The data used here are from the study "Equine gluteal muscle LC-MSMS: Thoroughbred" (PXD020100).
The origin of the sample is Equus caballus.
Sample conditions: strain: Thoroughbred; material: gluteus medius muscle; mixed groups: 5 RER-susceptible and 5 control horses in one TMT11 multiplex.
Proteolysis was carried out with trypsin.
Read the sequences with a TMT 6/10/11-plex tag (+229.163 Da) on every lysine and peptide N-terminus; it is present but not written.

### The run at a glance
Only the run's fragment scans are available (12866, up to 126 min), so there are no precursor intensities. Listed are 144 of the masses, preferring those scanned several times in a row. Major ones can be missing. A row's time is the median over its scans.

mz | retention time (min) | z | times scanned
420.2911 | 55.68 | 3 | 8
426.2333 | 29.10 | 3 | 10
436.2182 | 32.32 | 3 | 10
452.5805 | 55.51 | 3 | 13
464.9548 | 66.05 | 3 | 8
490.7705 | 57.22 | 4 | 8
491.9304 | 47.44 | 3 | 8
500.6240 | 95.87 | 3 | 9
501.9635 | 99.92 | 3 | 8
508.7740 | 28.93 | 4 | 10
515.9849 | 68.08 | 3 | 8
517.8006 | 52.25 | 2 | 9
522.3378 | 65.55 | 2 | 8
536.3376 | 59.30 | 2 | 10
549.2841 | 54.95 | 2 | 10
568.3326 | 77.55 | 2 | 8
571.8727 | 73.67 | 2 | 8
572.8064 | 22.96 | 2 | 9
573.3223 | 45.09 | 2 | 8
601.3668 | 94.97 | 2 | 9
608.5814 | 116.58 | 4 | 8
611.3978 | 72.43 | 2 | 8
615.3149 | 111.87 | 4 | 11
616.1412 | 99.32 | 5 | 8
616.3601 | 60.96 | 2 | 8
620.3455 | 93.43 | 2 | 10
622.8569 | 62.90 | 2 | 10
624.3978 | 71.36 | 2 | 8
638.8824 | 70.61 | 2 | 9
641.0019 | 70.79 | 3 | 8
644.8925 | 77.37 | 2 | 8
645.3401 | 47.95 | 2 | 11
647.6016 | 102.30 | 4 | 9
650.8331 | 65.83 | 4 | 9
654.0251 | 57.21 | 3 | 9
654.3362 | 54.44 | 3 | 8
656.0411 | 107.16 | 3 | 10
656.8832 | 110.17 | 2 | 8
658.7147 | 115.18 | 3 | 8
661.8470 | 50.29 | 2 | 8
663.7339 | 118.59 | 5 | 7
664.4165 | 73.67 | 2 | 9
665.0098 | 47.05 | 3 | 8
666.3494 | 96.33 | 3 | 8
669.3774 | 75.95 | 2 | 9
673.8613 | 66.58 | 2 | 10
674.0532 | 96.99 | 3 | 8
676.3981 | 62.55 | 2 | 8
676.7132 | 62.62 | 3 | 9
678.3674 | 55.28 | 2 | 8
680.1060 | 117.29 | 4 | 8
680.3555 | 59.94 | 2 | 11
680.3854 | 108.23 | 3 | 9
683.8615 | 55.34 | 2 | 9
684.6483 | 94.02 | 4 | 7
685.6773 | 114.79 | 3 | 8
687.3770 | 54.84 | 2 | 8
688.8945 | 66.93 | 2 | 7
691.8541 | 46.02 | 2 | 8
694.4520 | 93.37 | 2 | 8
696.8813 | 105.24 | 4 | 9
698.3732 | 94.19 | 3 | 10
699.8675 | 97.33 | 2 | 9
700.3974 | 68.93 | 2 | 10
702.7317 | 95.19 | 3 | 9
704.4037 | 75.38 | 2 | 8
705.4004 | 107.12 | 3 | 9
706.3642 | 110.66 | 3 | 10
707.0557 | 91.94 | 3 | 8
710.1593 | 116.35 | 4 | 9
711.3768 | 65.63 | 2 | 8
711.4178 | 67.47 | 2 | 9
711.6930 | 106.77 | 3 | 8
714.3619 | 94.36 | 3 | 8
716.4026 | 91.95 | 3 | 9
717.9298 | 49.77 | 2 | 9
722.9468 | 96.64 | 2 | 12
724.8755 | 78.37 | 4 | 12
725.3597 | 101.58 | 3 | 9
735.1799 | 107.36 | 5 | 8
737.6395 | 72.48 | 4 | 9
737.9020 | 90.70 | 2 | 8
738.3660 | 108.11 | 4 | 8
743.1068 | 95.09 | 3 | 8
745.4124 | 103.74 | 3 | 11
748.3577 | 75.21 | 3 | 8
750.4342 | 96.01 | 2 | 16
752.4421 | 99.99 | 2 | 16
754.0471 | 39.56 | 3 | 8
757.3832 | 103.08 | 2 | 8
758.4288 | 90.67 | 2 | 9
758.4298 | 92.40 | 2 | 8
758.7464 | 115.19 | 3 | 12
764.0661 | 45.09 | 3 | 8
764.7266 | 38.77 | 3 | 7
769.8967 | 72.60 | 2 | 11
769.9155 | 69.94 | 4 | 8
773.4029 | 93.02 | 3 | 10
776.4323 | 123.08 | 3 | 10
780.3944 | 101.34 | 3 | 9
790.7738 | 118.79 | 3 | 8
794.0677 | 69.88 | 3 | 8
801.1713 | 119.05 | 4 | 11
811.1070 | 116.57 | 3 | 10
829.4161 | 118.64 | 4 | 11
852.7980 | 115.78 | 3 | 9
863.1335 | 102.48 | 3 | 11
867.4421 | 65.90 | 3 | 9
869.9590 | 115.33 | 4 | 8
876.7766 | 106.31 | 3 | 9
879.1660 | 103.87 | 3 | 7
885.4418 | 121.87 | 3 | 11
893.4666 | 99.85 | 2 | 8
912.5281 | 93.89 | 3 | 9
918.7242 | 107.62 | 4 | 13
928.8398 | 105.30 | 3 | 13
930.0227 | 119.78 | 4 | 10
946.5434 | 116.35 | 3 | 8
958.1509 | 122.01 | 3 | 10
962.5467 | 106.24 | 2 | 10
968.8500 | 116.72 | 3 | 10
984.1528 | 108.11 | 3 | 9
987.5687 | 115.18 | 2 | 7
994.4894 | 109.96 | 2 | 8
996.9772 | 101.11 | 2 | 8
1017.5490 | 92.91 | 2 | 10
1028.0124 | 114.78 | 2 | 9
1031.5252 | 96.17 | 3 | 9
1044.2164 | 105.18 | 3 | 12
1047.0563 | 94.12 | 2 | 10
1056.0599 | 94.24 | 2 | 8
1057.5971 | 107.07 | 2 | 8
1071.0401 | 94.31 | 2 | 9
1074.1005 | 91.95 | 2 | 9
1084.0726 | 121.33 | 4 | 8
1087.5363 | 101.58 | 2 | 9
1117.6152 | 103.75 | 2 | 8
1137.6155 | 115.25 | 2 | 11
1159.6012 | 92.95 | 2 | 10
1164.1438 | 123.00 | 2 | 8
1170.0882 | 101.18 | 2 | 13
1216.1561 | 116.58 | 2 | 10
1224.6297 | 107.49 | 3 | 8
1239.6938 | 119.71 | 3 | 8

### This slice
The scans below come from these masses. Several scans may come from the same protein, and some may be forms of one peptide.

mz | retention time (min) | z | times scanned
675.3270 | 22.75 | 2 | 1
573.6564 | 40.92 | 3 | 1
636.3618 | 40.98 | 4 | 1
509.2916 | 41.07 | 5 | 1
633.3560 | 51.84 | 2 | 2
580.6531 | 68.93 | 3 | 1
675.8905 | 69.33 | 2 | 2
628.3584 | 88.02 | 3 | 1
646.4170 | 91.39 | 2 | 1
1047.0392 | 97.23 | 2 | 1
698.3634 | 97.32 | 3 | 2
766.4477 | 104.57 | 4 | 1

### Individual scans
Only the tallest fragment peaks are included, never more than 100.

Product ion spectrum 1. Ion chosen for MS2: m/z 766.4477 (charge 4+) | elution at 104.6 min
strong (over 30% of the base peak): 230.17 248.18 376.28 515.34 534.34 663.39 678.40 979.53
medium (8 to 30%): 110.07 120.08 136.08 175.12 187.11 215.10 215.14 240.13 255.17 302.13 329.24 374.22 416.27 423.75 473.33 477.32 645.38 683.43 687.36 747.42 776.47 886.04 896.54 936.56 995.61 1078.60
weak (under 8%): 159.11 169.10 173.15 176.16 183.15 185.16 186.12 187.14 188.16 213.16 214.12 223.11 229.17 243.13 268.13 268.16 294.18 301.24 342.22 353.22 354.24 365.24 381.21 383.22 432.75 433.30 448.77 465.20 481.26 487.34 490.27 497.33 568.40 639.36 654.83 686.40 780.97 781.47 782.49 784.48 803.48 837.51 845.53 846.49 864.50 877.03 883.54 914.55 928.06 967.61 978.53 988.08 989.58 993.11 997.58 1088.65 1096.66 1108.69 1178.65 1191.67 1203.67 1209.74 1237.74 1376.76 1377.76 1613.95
Annotation:
| m/z | ion |
|---|---|
| 376.28 | y1 +K |
| 477.32 | y2 +T |
| 534.34 | y3 +G |
| 663.39 | y4 +E |
| 776.47 | y5 +I |
| 989.58 | y7 +NV |
| 1088.65 | y8 +V |
| 1203.67 | y9 +D |
| 780.97 | y10++ +K |
| 837.51 | y11++ +L |
| 886.04 | y12++ +P |
| 936.56 | y13++ +T |
| 993.11 | y14++ +I |
| 329.24 | b1 +V |
| 416.27 | b2 +S |
| 515.34 | b3 +V |
| 678.40 | b4 +Y |
| 864.50 | b6 +SV |
| 979.53 | b7 +D |
| 1078.60 | b8 +V |
| 1191.67 | b9 +I |
| 988.08 | b14++ |
| 645.38 | y4-H2O |
| 877.03 | y12-H2O++ |
| 928.06 | y13-NH3++ |
| 497.33 | b3-H2O |
| 747.42 | b5-H2O |
| 846.49 | b6-H2O |
| 301.24 | a1 |
| 487.34 | a3 |
| 159.11 | internal-SV-CO |
| 169.10 | internal-SV-H2O |
| 185.16 | internal-VI-CO |
| 186.12 | internal-VN-CO |
| 187.11 | internal-SV |
| 187.14 | internal-IT-CO |
| 213.16 | internal-VI |
| 214.12 | internal-VN |
| 215.10 | internal-VD |
| 215.14 | internal-IT |
| 243.13 | internal-IE |
| 302.13 | internal-SVD |
| 465.20 | internal-YSVD |
| 568.40 | internal-PLK |
| 683.43 | internal-PLKD |
| 686.40 | internal-KDVN |
| 782.49 | internal-PLKDV |
| 896.54 | internal-PLKDVN |
| 136.08 | imm(Y) |
| 230.17 | whole tag |
| 781.47 | y10++ 13C |
Interpretation: VSVYSVDVITPLKDVNVIEGTK, probability 99%

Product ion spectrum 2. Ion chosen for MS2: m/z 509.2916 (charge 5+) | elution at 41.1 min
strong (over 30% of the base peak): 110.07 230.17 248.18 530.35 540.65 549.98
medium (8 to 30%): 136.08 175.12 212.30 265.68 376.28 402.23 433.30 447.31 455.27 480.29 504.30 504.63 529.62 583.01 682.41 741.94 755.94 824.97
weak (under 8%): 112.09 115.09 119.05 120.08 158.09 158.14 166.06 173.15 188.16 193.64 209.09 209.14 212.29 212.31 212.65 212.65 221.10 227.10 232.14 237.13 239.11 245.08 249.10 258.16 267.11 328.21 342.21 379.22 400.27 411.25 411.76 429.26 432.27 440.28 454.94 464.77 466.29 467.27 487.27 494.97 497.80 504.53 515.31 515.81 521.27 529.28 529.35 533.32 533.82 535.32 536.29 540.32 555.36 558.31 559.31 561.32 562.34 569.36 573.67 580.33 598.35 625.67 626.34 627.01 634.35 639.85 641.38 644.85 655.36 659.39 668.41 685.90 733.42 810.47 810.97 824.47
Annotation:
| m/z | ion |
|---|---|
| 376.28 | y1 +K |
| 433.30 | y2 +G |
| 530.35 | y3 +P |
| 265.68 | y3++ |
| 659.39 | y4 +E |
| 193.64 | b1++ +R |
| 342.21 | b4++ +APE |
| 569.36 | b6++ +PK |
| 682.41 | b8++ +PE |
| 455.27 | b8+++ |
| 755.94 | b9++ +F |
| 504.30 | b9+++ |
| 824.47 | b10++ +H |
| 549.98 | b10+++ |
| 583.01 | b11+++ +V |
| 641.38 | y4-H2O |
| 440.28 | b2-NH3 |
| 521.27 | internal-FHVH |
| 110.07 | imm(H) |
| 112.09 | imm(R-NH3) |
| 120.08 | imm(F) |
| 230.17 | whole tag |
| 504.63 | b9+++ 13C |
| 824.97 | b10++ 13C |
Interpretation: RAPEPKPEFHVHEPGK, probability 99%

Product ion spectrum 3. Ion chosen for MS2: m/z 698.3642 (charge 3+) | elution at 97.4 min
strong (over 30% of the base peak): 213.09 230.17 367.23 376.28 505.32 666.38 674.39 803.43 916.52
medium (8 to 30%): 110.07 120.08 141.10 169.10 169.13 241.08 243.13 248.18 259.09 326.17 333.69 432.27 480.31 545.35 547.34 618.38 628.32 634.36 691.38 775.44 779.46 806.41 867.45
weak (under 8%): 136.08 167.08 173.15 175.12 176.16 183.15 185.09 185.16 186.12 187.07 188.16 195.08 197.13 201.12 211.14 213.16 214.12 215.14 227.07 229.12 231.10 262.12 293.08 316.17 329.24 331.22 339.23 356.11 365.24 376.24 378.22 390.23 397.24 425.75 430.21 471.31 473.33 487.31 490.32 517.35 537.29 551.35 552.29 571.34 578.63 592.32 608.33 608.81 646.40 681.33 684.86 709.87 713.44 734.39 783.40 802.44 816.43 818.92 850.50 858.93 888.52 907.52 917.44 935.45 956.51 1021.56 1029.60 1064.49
Annotation:
| m/z | ion |
|---|---|
| 376.28 | y1 +K |
| 505.32 | y2 +E |
| 634.36 | y3 +E |
| 691.38 | y4 +G |
| 806.41 | y5 +D |
| 935.45 | y6 +E |
| 1064.49 | y7 +E |
| 331.22 | b1 +T |
| 432.27 | b2 +T |
| 545.35 | b3 +L |
| 674.39 | b4 +E |
| 803.43 | b5 +E |
| 916.52 | b6 +L |
| 1029.60 | b7 +L |
| 487.31 | y2-H2O |
| 917.44 | y6-H2O |
| 517.35 | a3 |
| 646.40 | a4 |
| 775.44 | a5 |
| 888.52 | a6 |
| 230.17 | whole tag |
Interpretation: TTLEELLEEDGEEK, probability 99%

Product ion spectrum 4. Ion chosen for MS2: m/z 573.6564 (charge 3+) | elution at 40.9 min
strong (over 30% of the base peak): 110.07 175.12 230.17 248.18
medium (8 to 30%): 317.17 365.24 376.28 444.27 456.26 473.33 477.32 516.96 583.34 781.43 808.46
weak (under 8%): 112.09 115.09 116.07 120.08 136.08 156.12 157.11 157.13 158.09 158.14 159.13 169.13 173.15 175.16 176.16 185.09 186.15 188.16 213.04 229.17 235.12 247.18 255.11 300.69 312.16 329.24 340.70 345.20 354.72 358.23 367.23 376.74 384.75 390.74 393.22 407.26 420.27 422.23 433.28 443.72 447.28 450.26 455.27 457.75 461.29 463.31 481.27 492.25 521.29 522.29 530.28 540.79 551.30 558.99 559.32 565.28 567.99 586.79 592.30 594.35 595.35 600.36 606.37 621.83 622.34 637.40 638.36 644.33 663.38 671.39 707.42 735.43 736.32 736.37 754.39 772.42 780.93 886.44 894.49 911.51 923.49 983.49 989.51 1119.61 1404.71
Annotation:
| m/z | ion |
|---|---|
| 376.28 | y1 +K |
| 477.32 | y2 +T |
| 606.37 | y3 +E |
| 707.42 | y4 +T |
| 808.46 | y5 +T |
| 923.49 | y6 +D |
| 1119.61 | y8 +PV |
| 638.36 | y9++ +R |
| 329.24 | b1 +V |
| 444.27 | b2 +D |
| 300.69 | b3++ +R |
| 911.51 | b6 +PVD |
| 456.26 | b6++ |
| 621.83 | b9++ +TTE |
| 551.30 | y8-H2O++ |
| 583.34 | b3-NH3 |
| 340.70 | b4-NH3++ |
| 894.49 | b6-NH3 |
| 567.99 | p-NH3+++ |
| 312.16 | internal-PVD |
| 112.09 | imm(R-NH3) |
| 230.17 | whole tag |
Interpretation: VDRPVDTTETK, probability 99%

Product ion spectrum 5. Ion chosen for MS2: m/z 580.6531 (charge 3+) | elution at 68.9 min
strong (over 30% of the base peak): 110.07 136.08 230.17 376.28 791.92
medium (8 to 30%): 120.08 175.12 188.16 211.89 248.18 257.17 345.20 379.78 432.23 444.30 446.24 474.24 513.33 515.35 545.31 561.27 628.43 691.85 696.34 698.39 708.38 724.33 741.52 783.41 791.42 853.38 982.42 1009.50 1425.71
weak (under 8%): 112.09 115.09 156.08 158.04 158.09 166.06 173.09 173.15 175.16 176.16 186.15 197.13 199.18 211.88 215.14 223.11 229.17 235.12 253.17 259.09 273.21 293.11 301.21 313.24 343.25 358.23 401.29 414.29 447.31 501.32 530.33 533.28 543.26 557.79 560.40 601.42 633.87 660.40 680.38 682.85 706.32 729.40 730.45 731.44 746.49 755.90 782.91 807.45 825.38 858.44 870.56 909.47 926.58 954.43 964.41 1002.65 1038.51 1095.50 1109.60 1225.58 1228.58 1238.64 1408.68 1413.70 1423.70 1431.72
Annotation:
| m/z | ion |
|---|---|
| 376.28 | y1 +K |
| 379.78 | y4++ +LLR |
| 444.30 | y5++ +E |
| 633.87 | y8++ +SYE |
| 698.39 | y9++ +E |
| 345.20 | b1 +D |
| 474.24 | b2 +E |
| 561.27 | b3 +S |
| 724.33 | b4 +Y |
| 853.38 | b5 +E |
| 982.42 | b6 +E |
| 1095.50 | b7 +L |
| 682.85 | b9++ +LR |
| 515.35 | y2-NH3 |
| 628.43 | y3-NH3 |
| 741.52 | y4-NH3 |
| 870.56 | y5-NH3 |
| 543.26 | b3-H2O |
| 706.32 | b4-H2O |
| 964.41 | b6-H2O |
| 446.24 | a2 |
| 533.28 | a3 |
| 696.34 | a4 |
| 825.38 | a5 |
| 954.43 | a6 |
| 112.09 | imm(R-NH3) |
| 136.08 | imm(Y) |
| 230.17 | whole tag |
Interpretation: DESYEELLRK, probability 99%

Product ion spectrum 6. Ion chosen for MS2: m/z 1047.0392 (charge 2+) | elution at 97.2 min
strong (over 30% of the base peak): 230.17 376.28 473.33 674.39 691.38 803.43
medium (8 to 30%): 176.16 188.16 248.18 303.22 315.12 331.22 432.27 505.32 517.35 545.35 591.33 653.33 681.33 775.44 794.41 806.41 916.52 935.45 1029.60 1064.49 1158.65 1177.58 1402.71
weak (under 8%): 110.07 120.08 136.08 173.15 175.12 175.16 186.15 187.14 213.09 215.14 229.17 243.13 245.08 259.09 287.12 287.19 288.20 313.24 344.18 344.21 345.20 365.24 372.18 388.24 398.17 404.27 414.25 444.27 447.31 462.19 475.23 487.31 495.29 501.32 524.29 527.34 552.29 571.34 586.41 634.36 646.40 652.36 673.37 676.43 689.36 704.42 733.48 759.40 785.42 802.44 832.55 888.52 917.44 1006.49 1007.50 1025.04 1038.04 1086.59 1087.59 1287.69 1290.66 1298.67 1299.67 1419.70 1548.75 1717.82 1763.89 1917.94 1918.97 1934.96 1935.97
The same neutral mass as scan 3, at another charge and at about the same time. Recurring here: scan 3's b7, y1, y2, y3, y4, y5, y6 and y7.
Annotation:
| m/z | ion |
|---|---|
| 376.28 | y1 +K |
| 505.32 | y2 +E |
| 634.36 | y3 +E |
| 691.38 | y4 +G |
| 806.41 | y5 +D |
| 935.45 | y6 +E |
| 1064.49 | y7 +E |
| 1177.58 | y8 +L |
| 1290.66 | y9 +L |
| 1419.70 | y10 +E |
| 1548.75 | y11 +E |
| 331.22 | b1 +T |
| 432.27 | b2 +T |
| 545.35 | b3 +L |
| 674.39 | b4 +E |
| 803.43 | b5 +E |
| 916.52 | b6 +L |
| 1029.60 | b7 +L |
| 1158.65 | b8 +E |
| 1287.69 | b9 +E |
| 1402.71 | b10 +D |
| 1717.82 | b13 +GEE |
| 487.31 | y2-H2O |
| 673.37 | y4-H2O |
| 917.44 | y6-H2O |
| 414.25 | b2-H2O |
| 527.34 | b3-H2O |
| 785.42 | b5-H2O |
| 303.22 | a1 |
| 404.27 | a2 |
| 517.35 | a3 |
| 646.40 | a4 |
| 775.44 | a5 |
| 888.52 | a6 |
| 1038.04 | p-H2O++ |
| 187.14 | internal-TL-CO |
| 215.14 | internal-TL |
| 243.13 | internal-LE |
| 245.08 | internal-ED |
| 259.09 | internal-EE |
| 344.18 | internal-TLE |
| 372.18 | internal-LEE |
| 230.17 | whole tag |
Interpretation: TTLEELLEEDGEEK, probability 99%

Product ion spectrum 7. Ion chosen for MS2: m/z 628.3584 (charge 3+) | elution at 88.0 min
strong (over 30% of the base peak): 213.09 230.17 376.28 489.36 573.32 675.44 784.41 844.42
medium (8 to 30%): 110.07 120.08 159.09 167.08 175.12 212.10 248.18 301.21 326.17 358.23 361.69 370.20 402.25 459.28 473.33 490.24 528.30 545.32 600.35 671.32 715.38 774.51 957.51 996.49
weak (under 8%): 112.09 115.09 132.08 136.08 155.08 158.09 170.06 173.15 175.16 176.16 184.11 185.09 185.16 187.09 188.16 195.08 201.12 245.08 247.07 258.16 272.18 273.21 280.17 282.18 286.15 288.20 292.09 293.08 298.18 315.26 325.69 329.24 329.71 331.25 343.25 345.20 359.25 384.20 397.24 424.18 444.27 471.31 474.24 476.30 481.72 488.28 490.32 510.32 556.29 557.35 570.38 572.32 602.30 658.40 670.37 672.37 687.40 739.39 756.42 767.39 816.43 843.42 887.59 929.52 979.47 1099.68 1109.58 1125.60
Annotation:
| m/z | ion |
|---|---|
| 376.28 | y1 +K |
| 489.36 | y2 +L |
| 675.44 | y3 +W |
| 774.51 | y4 +V |
| 887.59 | y5 +I |
| 1099.68 | y7 +PD |
| 528.30 | y12+++ |
| 301.21 | b1 +A |
| 402.25 | b2 +T |
| 459.28 | b3 +G |
| 573.32 | b4 +N |
| 670.37 | b5 +P |
| 784.41 | b6 +N |
| 996.49 | b8 +PD |
| 1109.58 | b9 +I |
| 359.25 | y1-NH3 |
| 329.71 | y3-NH3++ |
| 556.29 | b4-NH3 |
| 767.39 | b6-NH3 |
| 979.47 | b8-NH3 |
| 273.21 | a1 |
| 545.32 | a4 |
| 756.42 | a6 |
| 184.11 | internal-NP-CO |
| 185.09 | internal-PD-CO |
| 212.10 | internal-NP |
| 213.09 | internal-PD |
| 258.16 | internal-VW-CO |
| 286.15 | internal-VW |
| 326.17 | internal-PDI |
| 424.18 | internal-PNPD |
| 159.09 | imm(W) |
| 230.17 | whole tag |
Interpretation: ATGNPNPDIVWLK, probability 99%

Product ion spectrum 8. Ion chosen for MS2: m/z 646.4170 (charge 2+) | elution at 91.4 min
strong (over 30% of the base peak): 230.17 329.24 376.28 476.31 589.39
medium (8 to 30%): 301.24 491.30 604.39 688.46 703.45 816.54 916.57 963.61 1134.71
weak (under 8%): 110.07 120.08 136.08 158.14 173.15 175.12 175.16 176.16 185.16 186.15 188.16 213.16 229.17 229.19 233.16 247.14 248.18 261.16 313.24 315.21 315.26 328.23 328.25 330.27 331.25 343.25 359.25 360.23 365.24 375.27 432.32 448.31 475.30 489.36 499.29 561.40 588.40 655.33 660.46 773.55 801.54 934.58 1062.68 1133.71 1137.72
Annotation:
| m/z | ion |
|---|---|
| 376.28 | y1 +K |
| 491.30 | y2 +D |
| 604.39 | y3 +I |
| 703.45 | y4 +V |
| 816.54 | y5 +I |
| 963.61 | y6 +F |
| 329.24 | b1 +V |
| 476.31 | b2 +F |
| 589.39 | b3 +I |
| 688.46 | b4 +V |
| 801.54 | b5 +I |
| 916.57 | b6 +D |
| 359.25 | y1-NH3 |
| 301.24 | a1 |
| 448.31 | a2 |
| 561.40 | a3 |
| 660.46 | a4 |
| 773.55 | a5 |
| 185.16 | internal-IV-CO |
| 213.16 | internal-IV |
| 233.16 | internal-FI-CO |
| 261.16 | internal-FI |
| 360.23 | internal-FIV |
| 120.08 | imm(F) |
| 230.17 | whole tag |
Interpretation: VFIVIDK, probability 99%

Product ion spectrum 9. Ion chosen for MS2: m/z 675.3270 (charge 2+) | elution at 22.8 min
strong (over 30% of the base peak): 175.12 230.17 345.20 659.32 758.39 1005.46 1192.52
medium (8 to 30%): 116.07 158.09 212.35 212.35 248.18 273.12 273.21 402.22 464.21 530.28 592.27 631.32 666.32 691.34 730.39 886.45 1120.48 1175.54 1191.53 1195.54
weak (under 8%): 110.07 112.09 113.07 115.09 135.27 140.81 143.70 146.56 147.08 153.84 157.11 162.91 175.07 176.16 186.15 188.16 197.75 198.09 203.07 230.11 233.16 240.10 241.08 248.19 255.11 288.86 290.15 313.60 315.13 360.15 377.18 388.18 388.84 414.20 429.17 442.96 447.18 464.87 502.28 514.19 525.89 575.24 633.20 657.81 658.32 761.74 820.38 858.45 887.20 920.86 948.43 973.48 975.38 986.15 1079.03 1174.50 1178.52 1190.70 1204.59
Annotation:
| m/z | ion |
|---|---|
| 175.12 | y1 +R |
| 290.15 | y2 +D |
| 377.18 | y3 +S |
| 464.21 | y4 +S |
| 592.27 | y5 +Q |
| 691.34 | y6 +V |
| 820.38 | y7 +E |
| 948.43 | y8 +Q |
| 1005.46 | y9 +G |
| 345.20 | b1 +D |
| 402.22 | b2 +G |
| 530.28 | b3 +Q |
| 659.32 | b4 +E |
| 758.39 | b5 +V |
| 886.45 | b6 +Q |
| 973.48 | b7 +S |
| 1175.54 | b9 +SD |
| 157.11 | y1-H2O |
| 158.09 | y1-NH3 |
| 273.12 | y2-NH3 |
| 360.15 | y3-NH3 |
| 447.18 | y4-NH3 |
| 575.24 | y5-NH3 |
| 502.28 | a3 |
| 631.32 | a4 |
| 730.39 | a5 |
| 858.45 | a6 |
| 666.32 | p-H2O++ |
| 147.08 | internal-SS-CO |
| 175.07 | internal-SS |
| 203.07 | internal-SD |
| 315.13 | internal-GQE |
| 414.20 | internal-GQEV |
| 112.09 | imm(R-NH3) |
| 230.17 | whole tag |
Interpretation: DGQEVQSSDR, probability 99%

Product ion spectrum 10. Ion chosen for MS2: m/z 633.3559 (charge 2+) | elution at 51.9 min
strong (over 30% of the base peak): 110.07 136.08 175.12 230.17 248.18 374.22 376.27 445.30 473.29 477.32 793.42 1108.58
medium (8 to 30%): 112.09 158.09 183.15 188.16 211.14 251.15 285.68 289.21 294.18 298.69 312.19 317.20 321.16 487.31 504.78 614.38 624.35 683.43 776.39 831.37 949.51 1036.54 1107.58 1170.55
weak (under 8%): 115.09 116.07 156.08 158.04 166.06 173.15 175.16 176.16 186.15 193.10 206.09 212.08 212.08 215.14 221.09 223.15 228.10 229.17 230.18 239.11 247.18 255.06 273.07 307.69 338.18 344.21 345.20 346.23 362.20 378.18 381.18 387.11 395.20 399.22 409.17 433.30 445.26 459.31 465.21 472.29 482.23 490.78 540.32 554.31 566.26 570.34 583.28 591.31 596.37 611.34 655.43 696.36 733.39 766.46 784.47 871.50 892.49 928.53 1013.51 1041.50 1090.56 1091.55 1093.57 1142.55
Annotation:
| m/z | ion |
|---|---|
| 175.12 | y1 +R |
| 338.18 | y2 +Y |
| 395.20 | y3 +G |
| 482.23 | y4 +S |
| 583.28 | y5 +T |
| 696.36 | y6 +L |
| 793.42 | y7 +P |
| 892.49 | y8 +V |
| 949.51 | y9 +G |
| 317.20 | b1 +S |
| 374.22 | b2 +G |
| 473.29 | b3 +V |
| 570.34 | b4 +P |
| 683.43 | b5 +L |
| 784.47 | b6 +T |
| 871.50 | b7 +S |
| 928.53 | b8 +G |
| 158.09 | y1-NH3 |
| 321.16 | y2-NH3 |
| 378.18 | y3-NH3 |
| 465.21 | y4-NH3 |
| 566.26 | y5-NH3 |
| 776.39 | y7-NH3 |
| 766.46 | b6-H2O |
| 289.21 | a1 |
| 346.23 | a2 |
| 445.30 | a3 |
| 655.43 | a5 |
| 624.35 | p-H2O++ |
| 294.18 | internal-PLT-H2O |
| 312.19 | internal-PLT |
| 399.22 | internal-PLTS |
| 409.17 | internal-TSGY |
| 112.09 | imm(R-NH3) |
| 136.08 | imm(Y) |
| 230.17 | whole tag |
Interpretation: SGVPLTSGYR, probability 99%

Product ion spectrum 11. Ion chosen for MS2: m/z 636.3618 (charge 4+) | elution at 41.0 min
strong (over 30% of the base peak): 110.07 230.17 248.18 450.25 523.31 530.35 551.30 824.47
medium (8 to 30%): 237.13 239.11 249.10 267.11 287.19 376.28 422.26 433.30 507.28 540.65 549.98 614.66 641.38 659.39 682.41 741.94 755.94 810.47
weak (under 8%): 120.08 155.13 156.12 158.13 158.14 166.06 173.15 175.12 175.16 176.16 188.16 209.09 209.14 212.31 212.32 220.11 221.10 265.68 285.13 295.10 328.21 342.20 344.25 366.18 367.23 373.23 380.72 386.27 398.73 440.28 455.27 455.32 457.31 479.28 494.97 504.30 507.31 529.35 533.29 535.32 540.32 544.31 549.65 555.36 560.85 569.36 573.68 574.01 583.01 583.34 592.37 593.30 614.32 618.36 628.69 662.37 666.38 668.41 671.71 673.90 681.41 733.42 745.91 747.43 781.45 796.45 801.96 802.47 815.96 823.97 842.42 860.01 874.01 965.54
The same neutral mass as scan 2, in a different charge state and at about the same time. The peaks in common include that scan's b10++, b10+++, b11+++, y1, y2, y3, y3++ and y4.
Annotation:
| m/z | ion |
|---|---|
| 376.28 | y1 +K |
| 433.30 | y2 +G |
| 530.35 | y3 +P |
| 265.68 | y3++ |
| 659.39 | y4 +E |
| 796.45 | y5 +H |
| 398.73 | y5++ |
| 386.27 | b1 +R |
| 457.31 | b2 +A |
| 342.20 | b4++ +PE |
| 569.36 | b6++ +PK |
| 682.41 | b8++ +PE |
| 455.27 | b8+++ |
| 755.94 | b9++ +F |
| 504.30 | b9+++ |
| 824.47 | b10++ +H |
| 549.98 | b10+++ |
| 874.01 | b11++ +V |
| 583.01 | b11+++ |
| 628.69 | b12+++ +H |
| 671.71 | b13+++ +E |
| 641.38 | y4-H2O |
| 440.28 | b2-NH3 |
| 666.38 | b4-NH3 |
| 560.85 | b6-NH3++ |
| 673.90 | b8-NH3++ |
| 747.43 | b9-NH3++ |
| 815.96 | b10-NH3++ |
| 209.14 | internal-HV-CO |
| 237.13 | internal-HV |
| 239.11 | internal-HE-CO |
| 249.10 | internal-HE-H2O |
| 267.11 | internal-HE |
| 285.13 | internal-FH |
| 366.18 | internal-VHE |
| 455.32 | internal-PK |
| 681.41 | internal-PEPK |
| 965.54 | internal-PKPEFH |
| 110.07 | imm(H) |
| 120.08 | imm(F) |
| 230.17 | whole tag |
| 583.34 | b11+++ 13C |
Interpretation: RAPEPKPEFHVHEPGK, probability 99%

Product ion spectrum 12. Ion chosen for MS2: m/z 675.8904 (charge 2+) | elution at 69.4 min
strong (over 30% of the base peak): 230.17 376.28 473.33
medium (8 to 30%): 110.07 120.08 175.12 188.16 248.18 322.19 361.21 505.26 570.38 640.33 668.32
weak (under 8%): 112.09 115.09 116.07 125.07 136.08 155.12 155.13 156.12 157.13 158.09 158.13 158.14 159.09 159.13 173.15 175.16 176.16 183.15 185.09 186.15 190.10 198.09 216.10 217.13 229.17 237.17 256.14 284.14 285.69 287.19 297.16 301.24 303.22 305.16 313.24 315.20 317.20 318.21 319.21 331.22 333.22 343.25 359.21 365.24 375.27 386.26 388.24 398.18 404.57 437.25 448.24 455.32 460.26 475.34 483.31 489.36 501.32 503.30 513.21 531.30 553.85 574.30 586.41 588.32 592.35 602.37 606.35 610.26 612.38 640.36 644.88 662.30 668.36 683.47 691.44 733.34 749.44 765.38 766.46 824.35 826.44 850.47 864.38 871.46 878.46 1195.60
Annotation:
| m/z | ion |
|---|---|
| 376.28 | y1 +K |
| 473.33 | y2 +P |
| 586.41 | y3 +L |
| 683.47 | y4 +P |
| 361.21 | b1 +M |
| 448.24 | b2 +S |
| 505.26 | b3 +G |
| 668.32 | b4 +Y |
| 765.38 | b5 +P |
| 878.46 | b6 +L |
| 455.32 | y2-H2O |
| 333.22 | a1 |
| 640.33 | a4 |
| 850.47 | a6 |
| 136.08 | imm(Y) |
| 230.17 | whole tag |
Interpretation: MSGYPLPK, probability 99%

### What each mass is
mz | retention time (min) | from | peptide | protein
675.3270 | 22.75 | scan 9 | DGQEVQSSDR | TTN
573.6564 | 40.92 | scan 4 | VDRPVDTTETK | TTN
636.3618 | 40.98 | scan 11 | RAPEPKPEFHVHEPGK | TTN
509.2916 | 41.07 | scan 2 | RAPEPKPEFHVHEPGK | TTN
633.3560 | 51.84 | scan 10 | SGVPLTSGYR | TTN
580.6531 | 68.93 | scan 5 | DESYEELLRK | TTN
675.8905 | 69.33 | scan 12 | MSGYPLPK | TTN
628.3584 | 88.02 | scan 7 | ATGNPNPDIVWLK | TTN
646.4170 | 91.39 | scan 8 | VFIVIDK | TTN
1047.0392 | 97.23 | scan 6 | TTLEELLEEDGEEK | TTN
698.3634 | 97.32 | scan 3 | TTLEELLEEDGEEK | TTN
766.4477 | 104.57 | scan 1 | VSVYSVDVITPLKDVNVIEGTK | TTN

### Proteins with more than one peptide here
- Scans 1, 2, 3, 4, 5, 6, 7, 8, 9, 10, 11 and 12: 10 peptides of Titin (TTN, A0A5F5PKC5). These scans cover residues 977-986, 1124-1137, 1173-1180, 1438-1450, 1800-1815, 1823-1833, 1883-1892, 2250-2266 and 2299-2320 of its 34359 residues.